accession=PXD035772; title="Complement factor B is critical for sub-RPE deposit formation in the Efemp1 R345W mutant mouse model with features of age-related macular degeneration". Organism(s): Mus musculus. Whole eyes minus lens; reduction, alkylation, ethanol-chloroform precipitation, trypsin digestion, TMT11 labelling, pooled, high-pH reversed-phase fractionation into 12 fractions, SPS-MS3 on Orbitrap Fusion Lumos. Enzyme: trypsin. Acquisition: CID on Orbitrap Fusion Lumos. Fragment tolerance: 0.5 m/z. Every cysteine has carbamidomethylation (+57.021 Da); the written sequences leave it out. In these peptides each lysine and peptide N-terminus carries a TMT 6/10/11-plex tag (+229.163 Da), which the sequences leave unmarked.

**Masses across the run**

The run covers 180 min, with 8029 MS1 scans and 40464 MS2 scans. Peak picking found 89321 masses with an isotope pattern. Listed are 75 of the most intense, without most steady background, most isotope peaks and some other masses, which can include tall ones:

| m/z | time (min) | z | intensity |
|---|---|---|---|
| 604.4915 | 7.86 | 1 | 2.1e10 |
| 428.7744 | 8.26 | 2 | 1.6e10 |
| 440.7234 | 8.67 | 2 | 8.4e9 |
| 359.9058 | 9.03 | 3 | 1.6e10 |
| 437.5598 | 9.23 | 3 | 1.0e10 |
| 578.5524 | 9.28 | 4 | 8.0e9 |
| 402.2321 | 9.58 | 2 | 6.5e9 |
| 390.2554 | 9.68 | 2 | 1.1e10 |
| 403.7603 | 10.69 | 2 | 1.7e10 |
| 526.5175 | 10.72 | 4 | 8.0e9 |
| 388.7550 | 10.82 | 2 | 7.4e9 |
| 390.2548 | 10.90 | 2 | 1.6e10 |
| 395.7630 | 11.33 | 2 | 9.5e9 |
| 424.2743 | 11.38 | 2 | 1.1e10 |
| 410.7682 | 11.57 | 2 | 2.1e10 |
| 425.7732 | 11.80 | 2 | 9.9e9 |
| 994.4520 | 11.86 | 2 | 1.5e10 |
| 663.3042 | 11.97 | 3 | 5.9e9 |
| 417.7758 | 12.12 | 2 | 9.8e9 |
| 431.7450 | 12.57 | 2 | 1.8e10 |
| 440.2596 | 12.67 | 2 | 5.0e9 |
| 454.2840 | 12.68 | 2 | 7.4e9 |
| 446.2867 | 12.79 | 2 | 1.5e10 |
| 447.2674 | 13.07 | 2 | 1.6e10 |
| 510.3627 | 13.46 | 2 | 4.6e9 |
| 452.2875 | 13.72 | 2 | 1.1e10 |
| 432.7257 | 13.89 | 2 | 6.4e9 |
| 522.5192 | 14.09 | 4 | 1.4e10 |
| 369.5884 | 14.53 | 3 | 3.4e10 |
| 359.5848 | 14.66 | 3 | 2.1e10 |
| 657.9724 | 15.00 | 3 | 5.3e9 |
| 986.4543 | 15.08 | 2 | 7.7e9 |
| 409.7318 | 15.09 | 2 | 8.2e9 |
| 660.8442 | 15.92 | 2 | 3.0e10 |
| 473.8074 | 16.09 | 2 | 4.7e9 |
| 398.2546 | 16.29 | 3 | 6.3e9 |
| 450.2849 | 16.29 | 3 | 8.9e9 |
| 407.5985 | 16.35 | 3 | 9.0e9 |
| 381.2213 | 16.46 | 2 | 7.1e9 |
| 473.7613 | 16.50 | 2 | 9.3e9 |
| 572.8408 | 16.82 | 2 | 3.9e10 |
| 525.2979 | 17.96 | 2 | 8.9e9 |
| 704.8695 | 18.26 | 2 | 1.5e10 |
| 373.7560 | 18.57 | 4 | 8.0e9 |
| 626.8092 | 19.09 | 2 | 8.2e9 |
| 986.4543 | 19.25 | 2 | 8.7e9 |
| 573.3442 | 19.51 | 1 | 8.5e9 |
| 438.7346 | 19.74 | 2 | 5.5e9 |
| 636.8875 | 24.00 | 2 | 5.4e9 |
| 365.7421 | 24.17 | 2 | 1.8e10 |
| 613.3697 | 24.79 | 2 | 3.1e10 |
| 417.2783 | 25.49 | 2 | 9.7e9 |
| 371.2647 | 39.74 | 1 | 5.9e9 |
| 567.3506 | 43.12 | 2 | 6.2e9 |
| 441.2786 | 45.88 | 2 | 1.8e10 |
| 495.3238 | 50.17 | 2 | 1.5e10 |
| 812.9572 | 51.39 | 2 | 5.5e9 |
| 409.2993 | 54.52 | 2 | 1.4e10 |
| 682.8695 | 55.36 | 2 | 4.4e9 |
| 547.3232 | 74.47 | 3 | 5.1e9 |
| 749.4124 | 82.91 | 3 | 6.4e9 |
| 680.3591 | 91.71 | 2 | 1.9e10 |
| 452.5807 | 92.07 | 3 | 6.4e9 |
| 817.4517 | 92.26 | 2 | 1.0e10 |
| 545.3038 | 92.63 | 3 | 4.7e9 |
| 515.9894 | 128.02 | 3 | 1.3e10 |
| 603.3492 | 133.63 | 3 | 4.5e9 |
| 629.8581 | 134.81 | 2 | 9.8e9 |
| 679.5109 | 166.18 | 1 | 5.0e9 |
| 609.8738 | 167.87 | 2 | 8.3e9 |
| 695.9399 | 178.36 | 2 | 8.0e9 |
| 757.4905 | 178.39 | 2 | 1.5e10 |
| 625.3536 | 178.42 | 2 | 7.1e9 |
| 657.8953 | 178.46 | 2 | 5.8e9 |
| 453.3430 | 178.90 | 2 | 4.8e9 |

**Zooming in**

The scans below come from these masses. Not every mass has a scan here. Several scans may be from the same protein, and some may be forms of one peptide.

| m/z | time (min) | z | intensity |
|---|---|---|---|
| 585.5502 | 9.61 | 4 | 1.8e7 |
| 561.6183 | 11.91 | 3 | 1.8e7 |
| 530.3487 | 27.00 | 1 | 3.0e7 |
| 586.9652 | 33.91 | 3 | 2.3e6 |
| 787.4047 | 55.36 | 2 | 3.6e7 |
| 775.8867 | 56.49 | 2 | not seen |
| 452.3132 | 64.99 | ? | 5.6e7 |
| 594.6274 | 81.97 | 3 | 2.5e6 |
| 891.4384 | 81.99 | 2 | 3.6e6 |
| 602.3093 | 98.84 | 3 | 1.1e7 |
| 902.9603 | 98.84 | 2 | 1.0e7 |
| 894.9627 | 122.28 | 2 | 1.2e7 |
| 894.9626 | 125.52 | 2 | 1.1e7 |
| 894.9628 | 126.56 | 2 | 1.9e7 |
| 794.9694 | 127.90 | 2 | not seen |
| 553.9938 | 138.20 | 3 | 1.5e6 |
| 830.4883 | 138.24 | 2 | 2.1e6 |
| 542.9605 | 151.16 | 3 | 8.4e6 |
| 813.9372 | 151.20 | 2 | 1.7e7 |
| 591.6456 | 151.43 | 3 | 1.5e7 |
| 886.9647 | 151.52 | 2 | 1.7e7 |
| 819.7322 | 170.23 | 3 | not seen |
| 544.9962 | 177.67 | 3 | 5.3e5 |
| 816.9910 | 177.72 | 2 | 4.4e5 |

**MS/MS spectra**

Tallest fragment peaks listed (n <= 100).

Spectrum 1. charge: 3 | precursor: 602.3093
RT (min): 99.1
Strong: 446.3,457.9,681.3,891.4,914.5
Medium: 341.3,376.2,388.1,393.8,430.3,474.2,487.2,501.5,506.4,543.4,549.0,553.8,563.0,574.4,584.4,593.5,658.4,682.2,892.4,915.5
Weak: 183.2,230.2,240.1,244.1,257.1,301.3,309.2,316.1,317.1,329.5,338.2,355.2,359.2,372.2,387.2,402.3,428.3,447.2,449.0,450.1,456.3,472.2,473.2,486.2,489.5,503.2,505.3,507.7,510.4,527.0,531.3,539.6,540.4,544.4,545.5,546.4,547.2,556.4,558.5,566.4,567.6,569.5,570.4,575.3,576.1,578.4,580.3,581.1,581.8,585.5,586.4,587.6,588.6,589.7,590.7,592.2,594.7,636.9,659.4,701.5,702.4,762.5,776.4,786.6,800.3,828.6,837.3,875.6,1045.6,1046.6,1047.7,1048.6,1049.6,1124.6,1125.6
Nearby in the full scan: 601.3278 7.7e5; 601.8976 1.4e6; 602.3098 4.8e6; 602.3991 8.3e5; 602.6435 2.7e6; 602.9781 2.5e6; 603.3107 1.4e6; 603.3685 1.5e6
What it could be:
* TVLDQQPIPM[Oxidation]M[Oxidation]DR, confident
Protein: Rod cGMP-specific 3',5'-cyclic phosphodiesterase subunit beta (Pde6b, P23440)
Assigned peaks: y5 681.3; y5++ 341.3; y7 891.4; y7++ 446.3; y8++ 510.4; y9++ 574.4; b2 430.3; b3 543.4; b4 658.4; b5 786.6; b6 914.5; b6++ 457.9; b7++ 506.4; b8 1124.6; b8++ 563.0; y8-H2O++ 501.5; b6-H2O++ 449.0; b8-H2O++ 553.8; a2 402.3; b3 13C 544.4; b4 13C 659.4; y5 13C 682.2; y7 13C 892.4; b6 13C 915.5; b8 13C 1125.6

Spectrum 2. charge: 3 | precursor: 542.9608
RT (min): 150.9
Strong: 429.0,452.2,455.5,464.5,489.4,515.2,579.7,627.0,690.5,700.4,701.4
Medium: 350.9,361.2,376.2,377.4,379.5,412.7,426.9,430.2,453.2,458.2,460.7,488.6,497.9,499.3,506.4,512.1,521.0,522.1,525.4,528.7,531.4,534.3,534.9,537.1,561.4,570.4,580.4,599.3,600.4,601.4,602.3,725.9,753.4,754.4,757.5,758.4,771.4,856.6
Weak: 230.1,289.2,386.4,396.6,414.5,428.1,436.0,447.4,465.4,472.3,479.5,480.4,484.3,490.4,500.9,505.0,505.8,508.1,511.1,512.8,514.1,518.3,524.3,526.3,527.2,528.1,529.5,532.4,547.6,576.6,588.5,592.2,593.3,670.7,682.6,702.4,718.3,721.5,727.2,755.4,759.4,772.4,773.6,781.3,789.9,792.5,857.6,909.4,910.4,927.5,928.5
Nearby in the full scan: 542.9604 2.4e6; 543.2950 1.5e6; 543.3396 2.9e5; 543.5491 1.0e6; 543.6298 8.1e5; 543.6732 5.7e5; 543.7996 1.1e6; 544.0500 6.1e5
What it could be:
* EEIVGVATFYNR, confident
Protein: Rod cGMP-specific 3',5'-cyclic phosphodiesterase subunit beta (Pde6b, P23440) (or a close relative)
Assigned peaks: y2 289.2; y3 452.2; y4 599.3; y6 771.4; y6++ 386.4; y7++ 436.0; y10++ 570.4; b3 601.4; b5 757.5; b6 856.6; b6++ 429.0; b8++ 515.2; b9++ 588.5; b11++ 727.2; b7-H2O++ or y8-H2O++ 455.5; b7++ or y8++ 464.5; y5 or b4 700.4; y8 or b7 927.5; y3 13C 453.2

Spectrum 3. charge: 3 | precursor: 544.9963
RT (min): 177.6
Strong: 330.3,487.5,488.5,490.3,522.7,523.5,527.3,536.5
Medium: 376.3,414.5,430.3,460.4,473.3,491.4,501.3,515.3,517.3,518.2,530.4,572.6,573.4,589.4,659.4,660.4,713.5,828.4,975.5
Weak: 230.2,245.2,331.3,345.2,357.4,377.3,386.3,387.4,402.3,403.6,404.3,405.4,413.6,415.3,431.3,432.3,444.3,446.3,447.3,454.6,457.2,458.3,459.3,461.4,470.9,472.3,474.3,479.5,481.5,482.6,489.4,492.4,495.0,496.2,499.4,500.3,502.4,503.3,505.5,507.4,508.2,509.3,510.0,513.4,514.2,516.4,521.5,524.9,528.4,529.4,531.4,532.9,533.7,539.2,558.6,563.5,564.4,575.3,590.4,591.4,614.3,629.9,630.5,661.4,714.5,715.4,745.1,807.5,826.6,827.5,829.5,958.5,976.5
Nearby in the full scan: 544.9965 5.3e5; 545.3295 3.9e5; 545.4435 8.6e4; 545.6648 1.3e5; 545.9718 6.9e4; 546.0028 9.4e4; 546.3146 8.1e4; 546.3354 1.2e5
What it could be:
* DVVAVIM[Oxidation]AVNK, confident
Protein: Rod cGMP-specific 3',5'-cyclic phosphodiesterase subunit beta (Pde6b, P23440)
Assigned peaks: y1 376.3; y2 490.3; y3 589.4; y4 660.4; y5 807.5; y5++ 404.3; b1 345.2; b2 444.3; b5 713.5; b6 826.6; b7++ 487.5; b8++ 522.7; b9++ 572.6; y2-H2O 472.3; y2-NH3 473.3; a3 515.3; y4 13C 661.4; b5 13C 714.5

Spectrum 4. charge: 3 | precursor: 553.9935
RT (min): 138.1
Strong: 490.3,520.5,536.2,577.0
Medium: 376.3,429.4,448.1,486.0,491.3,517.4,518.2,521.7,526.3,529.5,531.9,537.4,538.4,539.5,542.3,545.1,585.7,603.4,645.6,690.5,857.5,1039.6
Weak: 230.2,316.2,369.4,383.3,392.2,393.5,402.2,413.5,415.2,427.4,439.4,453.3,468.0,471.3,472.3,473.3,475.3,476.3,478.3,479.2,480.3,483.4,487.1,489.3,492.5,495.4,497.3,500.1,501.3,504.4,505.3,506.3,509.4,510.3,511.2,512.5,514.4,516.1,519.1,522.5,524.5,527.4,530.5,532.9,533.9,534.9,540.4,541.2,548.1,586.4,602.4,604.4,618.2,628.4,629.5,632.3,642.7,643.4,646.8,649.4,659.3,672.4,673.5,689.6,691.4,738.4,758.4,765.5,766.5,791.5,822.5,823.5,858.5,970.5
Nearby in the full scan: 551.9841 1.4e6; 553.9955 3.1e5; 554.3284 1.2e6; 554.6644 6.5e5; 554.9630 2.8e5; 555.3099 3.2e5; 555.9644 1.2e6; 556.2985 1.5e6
What it could be:
* DQVEGVLSINK, confident
Protein: DnaJ homolog subfamily B member 14 (Dnajb14, Q149L6)
Assigned peaks: y1 376.3; y2 490.3; y3 603.4; y4 690.5; y7++ 480.3; y8++ 545.1; b2 473.3; b5 758.4; b6 857.5; b6++ 429.4; b7 970.5; b7++ 486.0; b8++ 529.5; y4-H2O 672.4; b8-H2O 1039.6; b8-H2O++ 520.5; b9-H2O++ 577.0; y2 13C 491.3; y3 13C 604.4; y4 13C 691.4; b6 13C 858.5

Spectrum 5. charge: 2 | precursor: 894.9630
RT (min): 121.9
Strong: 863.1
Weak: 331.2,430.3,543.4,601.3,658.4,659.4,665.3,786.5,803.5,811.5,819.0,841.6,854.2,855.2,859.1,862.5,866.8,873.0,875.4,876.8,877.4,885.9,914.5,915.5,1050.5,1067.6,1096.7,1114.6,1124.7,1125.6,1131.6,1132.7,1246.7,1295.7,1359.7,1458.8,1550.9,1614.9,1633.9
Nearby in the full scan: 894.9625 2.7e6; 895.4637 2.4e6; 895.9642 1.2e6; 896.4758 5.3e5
Compared with scan 1, the neutral mass is about 15.99 Da lighter. Recurring here: scan 1's b2, b3, b4, b5, b6 and b8. Shifted by that mass: that scan's y5 to 665.3, y7 to 875.4.
What it could be:
* TVLDQQPIPMM[Oxidation]DR, possible
* TVLDQQPIPM[Oxidation]MDR, possible
The peaks do not settle the modification site.
Protein: Rod cGMP-specific 3',5'-cyclic phosphodiesterase subunit beta (Pde6b, P23440)
Assigned peaks (best match): y5 665.3; y7 875.4; y9 1131.6; b1 331.2; b2 430.3; b3 543.4; b4 658.4; b5 786.5; b6 914.5; b8 1124.7; b12 1614.9; y9-NH3 1114.6; b4 13C 659.4; b6 13C 915.5; b8 13C 1125.6; y9 13C 1132.7

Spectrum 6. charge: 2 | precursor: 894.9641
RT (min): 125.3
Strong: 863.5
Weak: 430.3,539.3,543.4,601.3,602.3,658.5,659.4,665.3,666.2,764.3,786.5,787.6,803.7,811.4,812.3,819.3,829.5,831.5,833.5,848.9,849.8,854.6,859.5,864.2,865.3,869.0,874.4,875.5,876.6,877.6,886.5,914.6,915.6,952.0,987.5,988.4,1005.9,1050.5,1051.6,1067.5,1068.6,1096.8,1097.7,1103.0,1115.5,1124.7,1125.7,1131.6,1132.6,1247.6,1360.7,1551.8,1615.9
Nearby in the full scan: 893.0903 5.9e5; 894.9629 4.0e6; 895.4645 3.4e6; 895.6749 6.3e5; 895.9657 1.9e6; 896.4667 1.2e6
What it could be:
* TVLDQQPIPMM[Oxidation]DR, possible
* TVLDQQPIPM[Oxidation]MDR, possible
The peaks do not settle the modification site.
Protein: Rod cGMP-specific 3',5'-cyclic phosphodiesterase subunit beta (Pde6b, P23440)
Assigned peaks (best match): y5 665.3; y7 875.5; y9 1131.6; b4 658.5; b6 914.6; b8 1124.7; y5 13C 666.2

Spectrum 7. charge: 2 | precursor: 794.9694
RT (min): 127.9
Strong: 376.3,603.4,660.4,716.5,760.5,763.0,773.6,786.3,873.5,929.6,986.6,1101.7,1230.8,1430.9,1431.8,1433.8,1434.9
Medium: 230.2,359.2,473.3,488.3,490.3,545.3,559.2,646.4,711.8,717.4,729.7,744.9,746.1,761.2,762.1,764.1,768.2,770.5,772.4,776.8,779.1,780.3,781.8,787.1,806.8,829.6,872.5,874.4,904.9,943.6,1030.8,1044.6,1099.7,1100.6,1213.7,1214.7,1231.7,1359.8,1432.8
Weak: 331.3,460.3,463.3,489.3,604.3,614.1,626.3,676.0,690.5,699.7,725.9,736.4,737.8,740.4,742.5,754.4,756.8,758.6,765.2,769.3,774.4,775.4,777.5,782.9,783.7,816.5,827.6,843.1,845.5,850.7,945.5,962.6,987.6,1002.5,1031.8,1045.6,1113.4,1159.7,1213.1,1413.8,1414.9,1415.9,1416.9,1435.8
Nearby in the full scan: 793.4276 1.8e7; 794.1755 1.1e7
What it could be:
* EEASNILLNK, confident
Protein: Unconventional myosin-If (Myo1f, P70248)
Assigned peaks: y1 376.3; y2 490.3; y3 603.4; y4 716.5; y5 829.6; y6 943.6; y7 1030.8; y8 1101.7; y9 1230.8; b1 359.2; b2 488.3; b3 559.2; b4 646.4; b5 760.5; b6 873.5; b7 986.6; b8 1099.7; b9 1213.7; a1 331.3; a2 460.3; a6 845.5; p-H2O++ 786.3; b2 13C 489.3; y3 13C 604.3; y4 13C 717.4; b6 13C 874.4; b7 13C 987.6; y7 13C 1031.8; b8 13C 1100.6; b9 13C 1214.7; y9 13C 1231.7

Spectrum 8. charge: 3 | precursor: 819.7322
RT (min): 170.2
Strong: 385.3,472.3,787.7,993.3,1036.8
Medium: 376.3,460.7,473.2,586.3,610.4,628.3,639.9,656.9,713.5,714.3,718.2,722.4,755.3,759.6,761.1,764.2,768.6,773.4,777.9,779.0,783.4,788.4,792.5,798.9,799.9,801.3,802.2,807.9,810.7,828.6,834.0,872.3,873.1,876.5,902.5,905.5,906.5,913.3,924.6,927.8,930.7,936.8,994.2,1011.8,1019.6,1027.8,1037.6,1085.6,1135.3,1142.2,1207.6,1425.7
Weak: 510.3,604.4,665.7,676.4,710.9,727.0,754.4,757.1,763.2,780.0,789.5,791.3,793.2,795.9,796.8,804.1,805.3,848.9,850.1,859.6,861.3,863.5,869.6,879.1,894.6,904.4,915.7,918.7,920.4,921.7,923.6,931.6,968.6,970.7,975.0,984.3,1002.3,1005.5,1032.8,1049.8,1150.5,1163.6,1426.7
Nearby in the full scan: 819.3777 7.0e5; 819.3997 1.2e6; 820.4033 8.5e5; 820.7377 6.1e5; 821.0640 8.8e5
What it could be:
* STEESLSEDAFTESELSPIR selected as M+1, probable
Protein: Oxidation resistance protein 1 (Oxr1, Q4KMM3)
Assigned peaks: y3 385.3; y4 472.3; y6 714.3; y7 801.3; y8 930.7; b4 676.4; b6 876.5; b9 1207.6; b10++ 639.9; b11 1425.7; b11++ 713.5; b12++ 764.2; b13++ 828.6; b15++ 936.8; b16++ 993.3; b17++ 1036.8; y7-H2O 783.4; b15-H2O++ 927.8; y4 13C 473.2; y8 13C 931.6; b11 13C 1426.7

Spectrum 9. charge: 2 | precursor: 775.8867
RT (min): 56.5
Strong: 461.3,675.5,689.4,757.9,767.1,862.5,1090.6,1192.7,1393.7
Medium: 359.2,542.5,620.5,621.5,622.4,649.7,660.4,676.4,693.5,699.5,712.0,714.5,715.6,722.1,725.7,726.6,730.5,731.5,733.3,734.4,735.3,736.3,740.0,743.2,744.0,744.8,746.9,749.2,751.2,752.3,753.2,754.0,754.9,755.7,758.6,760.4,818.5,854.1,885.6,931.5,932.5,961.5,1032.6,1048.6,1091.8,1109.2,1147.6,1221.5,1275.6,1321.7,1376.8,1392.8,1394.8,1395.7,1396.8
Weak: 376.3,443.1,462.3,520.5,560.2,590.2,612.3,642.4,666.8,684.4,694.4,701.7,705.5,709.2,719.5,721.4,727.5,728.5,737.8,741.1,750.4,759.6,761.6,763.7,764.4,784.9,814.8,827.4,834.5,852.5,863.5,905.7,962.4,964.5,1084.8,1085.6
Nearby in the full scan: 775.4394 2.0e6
What it could be:
* ECTLEVEGQTR, confident
Protein: Vacuolar protein sorting-associated protein 8 homolog (Vps8, Q0P5W1)
Assigned peaks: y4 461.3; y5 590.2; y6 689.4; y7 818.5; y8 931.5; y9 1032.6; y10 1192.7; b1 359.2; b3 620.5; b4 733.3; b5 862.5; b6 961.5; b7 1090.6; b8 1147.6; b9 1275.6; b10 1376.8; a4 705.5; p-H2O++ 767.1; y4 13C 462.3; b4 13C 734.4; b5 13C 863.5; b6 13C 962.4; b7 13C 1091.8

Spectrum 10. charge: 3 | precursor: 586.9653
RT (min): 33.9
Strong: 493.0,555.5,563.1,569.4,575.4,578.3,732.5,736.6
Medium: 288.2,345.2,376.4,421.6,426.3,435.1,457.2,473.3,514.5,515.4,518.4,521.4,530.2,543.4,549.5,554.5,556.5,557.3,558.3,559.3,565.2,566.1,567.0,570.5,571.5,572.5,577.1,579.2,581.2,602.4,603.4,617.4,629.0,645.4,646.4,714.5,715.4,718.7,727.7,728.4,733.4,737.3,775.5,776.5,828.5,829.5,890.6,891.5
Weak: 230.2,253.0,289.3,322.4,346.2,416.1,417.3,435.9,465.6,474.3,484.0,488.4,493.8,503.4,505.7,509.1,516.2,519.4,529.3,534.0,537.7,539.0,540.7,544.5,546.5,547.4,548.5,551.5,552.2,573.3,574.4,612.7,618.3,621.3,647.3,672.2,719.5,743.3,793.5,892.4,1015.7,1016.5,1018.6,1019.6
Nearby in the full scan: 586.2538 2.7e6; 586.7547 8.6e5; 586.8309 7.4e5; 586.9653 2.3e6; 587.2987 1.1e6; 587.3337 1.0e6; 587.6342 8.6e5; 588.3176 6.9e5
What it could be:
* GSEAASHDGTVTELR, confident
Protein: Protein ELYS (Ahctf1, Q8CJF7)
Assigned peaks: y2 288.2; y4 518.4; y5 617.4; y7 775.5; y8 890.6; y9++ 514.5; y12++ 629.0; b3 503.4; b5 645.4; b6 732.5; b8++ 493.0; b9++ 521.4; b12++ 672.2; b13++ 736.6; b10-H2O++ 563.1; p-H2O+++ 581.2; y4 13C 519.4; y5 13C 618.3; b6 13C 733.4; y7 13C 776.5

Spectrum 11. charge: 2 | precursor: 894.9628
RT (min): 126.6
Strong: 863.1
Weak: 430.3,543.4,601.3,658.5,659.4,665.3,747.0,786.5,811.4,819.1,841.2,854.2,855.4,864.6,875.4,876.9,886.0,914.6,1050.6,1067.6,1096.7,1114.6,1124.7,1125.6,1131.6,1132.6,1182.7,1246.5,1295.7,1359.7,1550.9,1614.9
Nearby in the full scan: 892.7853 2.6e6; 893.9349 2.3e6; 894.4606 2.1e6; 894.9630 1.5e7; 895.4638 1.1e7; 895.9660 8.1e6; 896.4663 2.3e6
What it could be:
* TVLDQQPIPMM[Oxidation]DR, possible
* TVLDQQPIPM[Oxidation]MDR, possible
The peaks do not settle the modification site.
Protein: Rod cGMP-specific 3',5'-cyclic phosphodiesterase subunit beta (Pde6b, P23440)
Assigned peaks (best match): y5 665.3; y7 875.4; y9 1131.6; b2 430.3; b3 543.4; b4 658.5; b5 786.5; b6 914.6; b8 1124.7; b12 1614.9; y9-NH3 1114.6; p-H2O++ 886.0; b4 13C 659.4; b8 13C 1125.6; y9 13C 1132.6

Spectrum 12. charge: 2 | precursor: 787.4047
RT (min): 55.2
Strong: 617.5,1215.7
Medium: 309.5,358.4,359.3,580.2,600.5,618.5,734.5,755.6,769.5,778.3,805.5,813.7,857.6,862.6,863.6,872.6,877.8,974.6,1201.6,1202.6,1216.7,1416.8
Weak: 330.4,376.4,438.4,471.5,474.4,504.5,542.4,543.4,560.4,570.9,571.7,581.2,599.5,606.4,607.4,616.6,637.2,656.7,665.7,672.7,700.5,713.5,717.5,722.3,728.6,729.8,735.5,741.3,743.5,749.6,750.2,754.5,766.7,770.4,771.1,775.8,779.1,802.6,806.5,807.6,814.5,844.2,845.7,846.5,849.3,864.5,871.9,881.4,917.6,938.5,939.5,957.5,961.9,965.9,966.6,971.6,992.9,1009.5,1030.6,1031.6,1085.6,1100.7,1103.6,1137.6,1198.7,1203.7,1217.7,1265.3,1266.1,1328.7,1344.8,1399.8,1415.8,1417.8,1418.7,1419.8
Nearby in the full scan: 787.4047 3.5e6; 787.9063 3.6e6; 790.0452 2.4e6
What it could be:
* QLEQENEDLAR, confident
Protein: Myocilin (Myoc, O70624)
Assigned peaks: y3 359.3; y4 474.4; y6 717.5; y8 974.6; y9 1103.6; y10 1216.7; b1 358.4; b2 471.5; b3 600.5; b4 728.6; b5 857.6; b6 971.6; b7 1100.7; b8 1215.7; b9 1328.7; b10 1399.8; y8-NH3 957.5; y9-H2O 1085.6; a1 330.4; y10 13C 1217.7

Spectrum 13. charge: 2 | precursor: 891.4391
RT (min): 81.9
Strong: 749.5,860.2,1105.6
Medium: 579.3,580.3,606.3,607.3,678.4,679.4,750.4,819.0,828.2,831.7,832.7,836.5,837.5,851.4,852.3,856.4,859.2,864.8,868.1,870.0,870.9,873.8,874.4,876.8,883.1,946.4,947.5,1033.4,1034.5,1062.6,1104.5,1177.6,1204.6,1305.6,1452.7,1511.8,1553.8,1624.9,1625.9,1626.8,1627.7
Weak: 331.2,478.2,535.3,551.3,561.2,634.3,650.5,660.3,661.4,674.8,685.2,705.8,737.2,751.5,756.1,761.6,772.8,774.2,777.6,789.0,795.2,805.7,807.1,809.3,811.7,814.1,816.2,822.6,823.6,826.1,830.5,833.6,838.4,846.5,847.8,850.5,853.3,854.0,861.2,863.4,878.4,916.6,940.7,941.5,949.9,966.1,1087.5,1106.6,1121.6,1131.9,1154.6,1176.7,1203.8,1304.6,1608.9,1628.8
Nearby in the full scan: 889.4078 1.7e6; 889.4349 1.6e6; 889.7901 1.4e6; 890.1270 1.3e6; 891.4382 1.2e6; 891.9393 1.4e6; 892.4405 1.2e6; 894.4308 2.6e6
What it could be:
* TFTVASPNESSCPR, confident
Protein: Myocilin (Myoc, O70624)
Assigned peaks: y5 606.3; y8 946.4; y9 1033.4; y10 1104.5; y12 1304.6; b1 331.2; b2 478.2; b3 579.3; b4 678.4; b5 749.5; b6 836.5; b9 1176.7; b3-H2O 561.2; b4-H2O 660.3; a3 551.3; b5 13C 750.4

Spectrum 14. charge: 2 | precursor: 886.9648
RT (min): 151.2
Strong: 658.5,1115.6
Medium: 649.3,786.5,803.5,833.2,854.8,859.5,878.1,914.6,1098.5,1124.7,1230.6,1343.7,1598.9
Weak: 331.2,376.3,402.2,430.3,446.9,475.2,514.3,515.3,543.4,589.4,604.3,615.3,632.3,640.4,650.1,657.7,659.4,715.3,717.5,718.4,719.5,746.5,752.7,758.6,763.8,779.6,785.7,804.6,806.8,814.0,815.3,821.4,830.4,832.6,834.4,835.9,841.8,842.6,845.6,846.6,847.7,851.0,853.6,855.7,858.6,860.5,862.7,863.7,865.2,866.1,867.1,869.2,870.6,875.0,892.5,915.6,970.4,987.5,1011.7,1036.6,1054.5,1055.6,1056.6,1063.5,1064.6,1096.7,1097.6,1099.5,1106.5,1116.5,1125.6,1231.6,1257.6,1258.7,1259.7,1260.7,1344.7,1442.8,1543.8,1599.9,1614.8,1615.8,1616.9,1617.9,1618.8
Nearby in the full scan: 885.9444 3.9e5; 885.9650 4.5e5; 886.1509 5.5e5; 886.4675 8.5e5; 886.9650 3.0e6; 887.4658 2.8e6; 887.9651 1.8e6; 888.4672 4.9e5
Compared with scan 1, this peptide measures about 31.99 Da lighter. Recurring here: that scan's b3, b4, b5, b6 and b8. Moved by the same mass: scan 1's y5 to 649.3, y7 to 859.5.
What it could be:
* TVLDQQPIPMMDR, confident
Protein: Rod cGMP-specific 3',5'-cyclic phosphodiesterase subunit beta (Pde6b, P23440)
Assigned peaks: y5 649.3; y7 859.5; y8 987.5; y9 1115.6; y10 1230.6; y11 1343.7; y12 1442.8; b1 331.2; b3 543.4; b4 658.5; b5 786.5; b6 914.6; b7 1011.7; b8 1124.7; b12 1598.9; y5-NH3 632.3; y8-NH3 970.4; y9-H2O 1097.6; y9-NH3 1098.5; b4-H2O 640.4; a3 515.3; a5 758.6; a8 1096.7; b2 or y7++ 430.3; p-H2O++ 878.1; y5 13C 650.1; b4 13C 659.4; y7 13C 860.5; b6 13C 915.6; y9-NH3 13C 1099.5; y9 13C 1116.5; b8 13C 1125.6; y10 13C 1231.6; y11 13C 1344.7; b12 13C 1599.9

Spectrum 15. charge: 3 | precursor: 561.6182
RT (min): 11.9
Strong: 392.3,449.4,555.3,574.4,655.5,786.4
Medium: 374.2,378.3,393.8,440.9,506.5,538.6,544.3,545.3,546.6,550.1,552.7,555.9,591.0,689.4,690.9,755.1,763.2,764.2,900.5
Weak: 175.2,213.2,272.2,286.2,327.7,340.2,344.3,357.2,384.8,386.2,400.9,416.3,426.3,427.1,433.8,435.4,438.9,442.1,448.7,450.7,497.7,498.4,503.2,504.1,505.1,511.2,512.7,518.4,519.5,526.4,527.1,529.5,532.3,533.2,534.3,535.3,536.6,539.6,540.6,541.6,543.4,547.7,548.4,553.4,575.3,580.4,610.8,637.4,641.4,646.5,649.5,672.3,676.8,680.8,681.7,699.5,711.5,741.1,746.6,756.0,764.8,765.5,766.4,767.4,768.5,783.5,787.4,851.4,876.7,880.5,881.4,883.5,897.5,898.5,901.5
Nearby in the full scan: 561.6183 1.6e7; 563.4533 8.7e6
What it could be:
* RGPGGENPDAEAQR, confident
Protein: Proline rich basic protein 1 (Prob1, A0A087WR45)
Assigned peaks: y1 175.2; y3 374.2; y4 503.2; y5 574.4; y6 689.4; y7 786.4; y7++ 393.8; y8 900.5; y8++ 450.7; y13++ 649.5; b1 386.2; b6 783.5; b6++ 392.3; b7 897.5; b7++ 449.4; b8++ 497.7; b9++ 555.3; b10++ 591.0; b11++ 655.5; b12++ 690.9; b13++ 755.1; y2-NH3 286.2; y3-NH3 357.2; b4-NH3 580.4; b5-NH3 637.4; b6-NH3 766.4; y5 13C 575.3; b6-NH3 13C 767.4; y7 13C 787.4; b7 13C 898.5; y8 13C 901.5

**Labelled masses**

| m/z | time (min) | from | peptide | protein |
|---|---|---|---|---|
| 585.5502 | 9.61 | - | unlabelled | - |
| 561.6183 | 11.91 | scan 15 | RGPGGENPDAEAQR | Prob1 |
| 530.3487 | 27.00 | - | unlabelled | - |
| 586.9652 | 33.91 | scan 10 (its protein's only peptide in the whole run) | GSEAASHDGTVTELR | Ahctf1 (rests on one peptide) |
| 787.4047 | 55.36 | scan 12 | QLEQENEDLAR | Myoc |
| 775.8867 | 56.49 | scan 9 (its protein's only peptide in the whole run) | ECTLEVEGQTR | Vps8 (rests on one peptide) |
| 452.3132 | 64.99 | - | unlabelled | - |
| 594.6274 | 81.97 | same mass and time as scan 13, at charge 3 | TFTVASPNESSCPR | Myoc |
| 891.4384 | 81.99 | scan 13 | TFTVASPNESSCPR | Myoc |
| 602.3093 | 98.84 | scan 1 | TVLDQQPIPM[Oxidation]M[Oxidation]DR | Pde6b |
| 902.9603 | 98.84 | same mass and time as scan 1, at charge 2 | TVLDQQPIPM[Oxidation]M[Oxidation]DR | Pde6b |
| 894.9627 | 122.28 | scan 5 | TVLDQQPIPMM[Oxidation]DR (site uncertain) | Pde6b |
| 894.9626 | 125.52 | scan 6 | TVLDQQPIPMM[Oxidation]DR (site uncertain) | Pde6b |
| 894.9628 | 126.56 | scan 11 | TVLDQQPIPMM[Oxidation]DR (site uncertain) | Pde6b |
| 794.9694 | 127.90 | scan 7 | EEASNILLNK | Myo1f |
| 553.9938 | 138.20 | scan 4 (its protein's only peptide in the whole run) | DQVEGVLSINK | Dnajb14 (rests on one peptide) |
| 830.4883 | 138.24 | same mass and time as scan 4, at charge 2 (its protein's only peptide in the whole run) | DQVEGVLSINK | Dnajb14 (rests on one peptide) |
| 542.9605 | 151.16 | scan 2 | EEIVGVATFYNR | Pde6b (or a close relative) |
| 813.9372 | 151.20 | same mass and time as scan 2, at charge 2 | EEIVGVATFYNR | Pde6b (or a close relative) |
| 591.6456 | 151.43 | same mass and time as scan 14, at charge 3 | TVLDQQPIPMMDR | Pde6b |
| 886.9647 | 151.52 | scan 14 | TVLDQQPIPMMDR | Pde6b |
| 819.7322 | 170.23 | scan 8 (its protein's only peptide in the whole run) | STEESLSEDAFTESELSPIR selected as M+1 | Oxr1 (rests on one peptide) |
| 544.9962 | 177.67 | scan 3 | DVVAVIM[Oxidation]AVNK | Pde6b |
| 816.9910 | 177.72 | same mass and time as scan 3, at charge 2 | DVVAVIM[Oxidation]AVNK | Pde6b |

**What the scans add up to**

- Scans 1, 2, 3, 5, 6, 11 and 14: 3 peptides of Rod cGMP-specific 3',5'-cyclic phosphodiesterase subunit beta (Pde6b, P23440). These scans cover residues 185-195, 393-404 and 749-761 of its 856 residues. 1 of the peptides could also come from a close relative.
- Scans 12 and 13: 2 peptides of Myocilin (Myoc, O70624). These scans cover residues 36-49 and 144-154 of its 490 residues.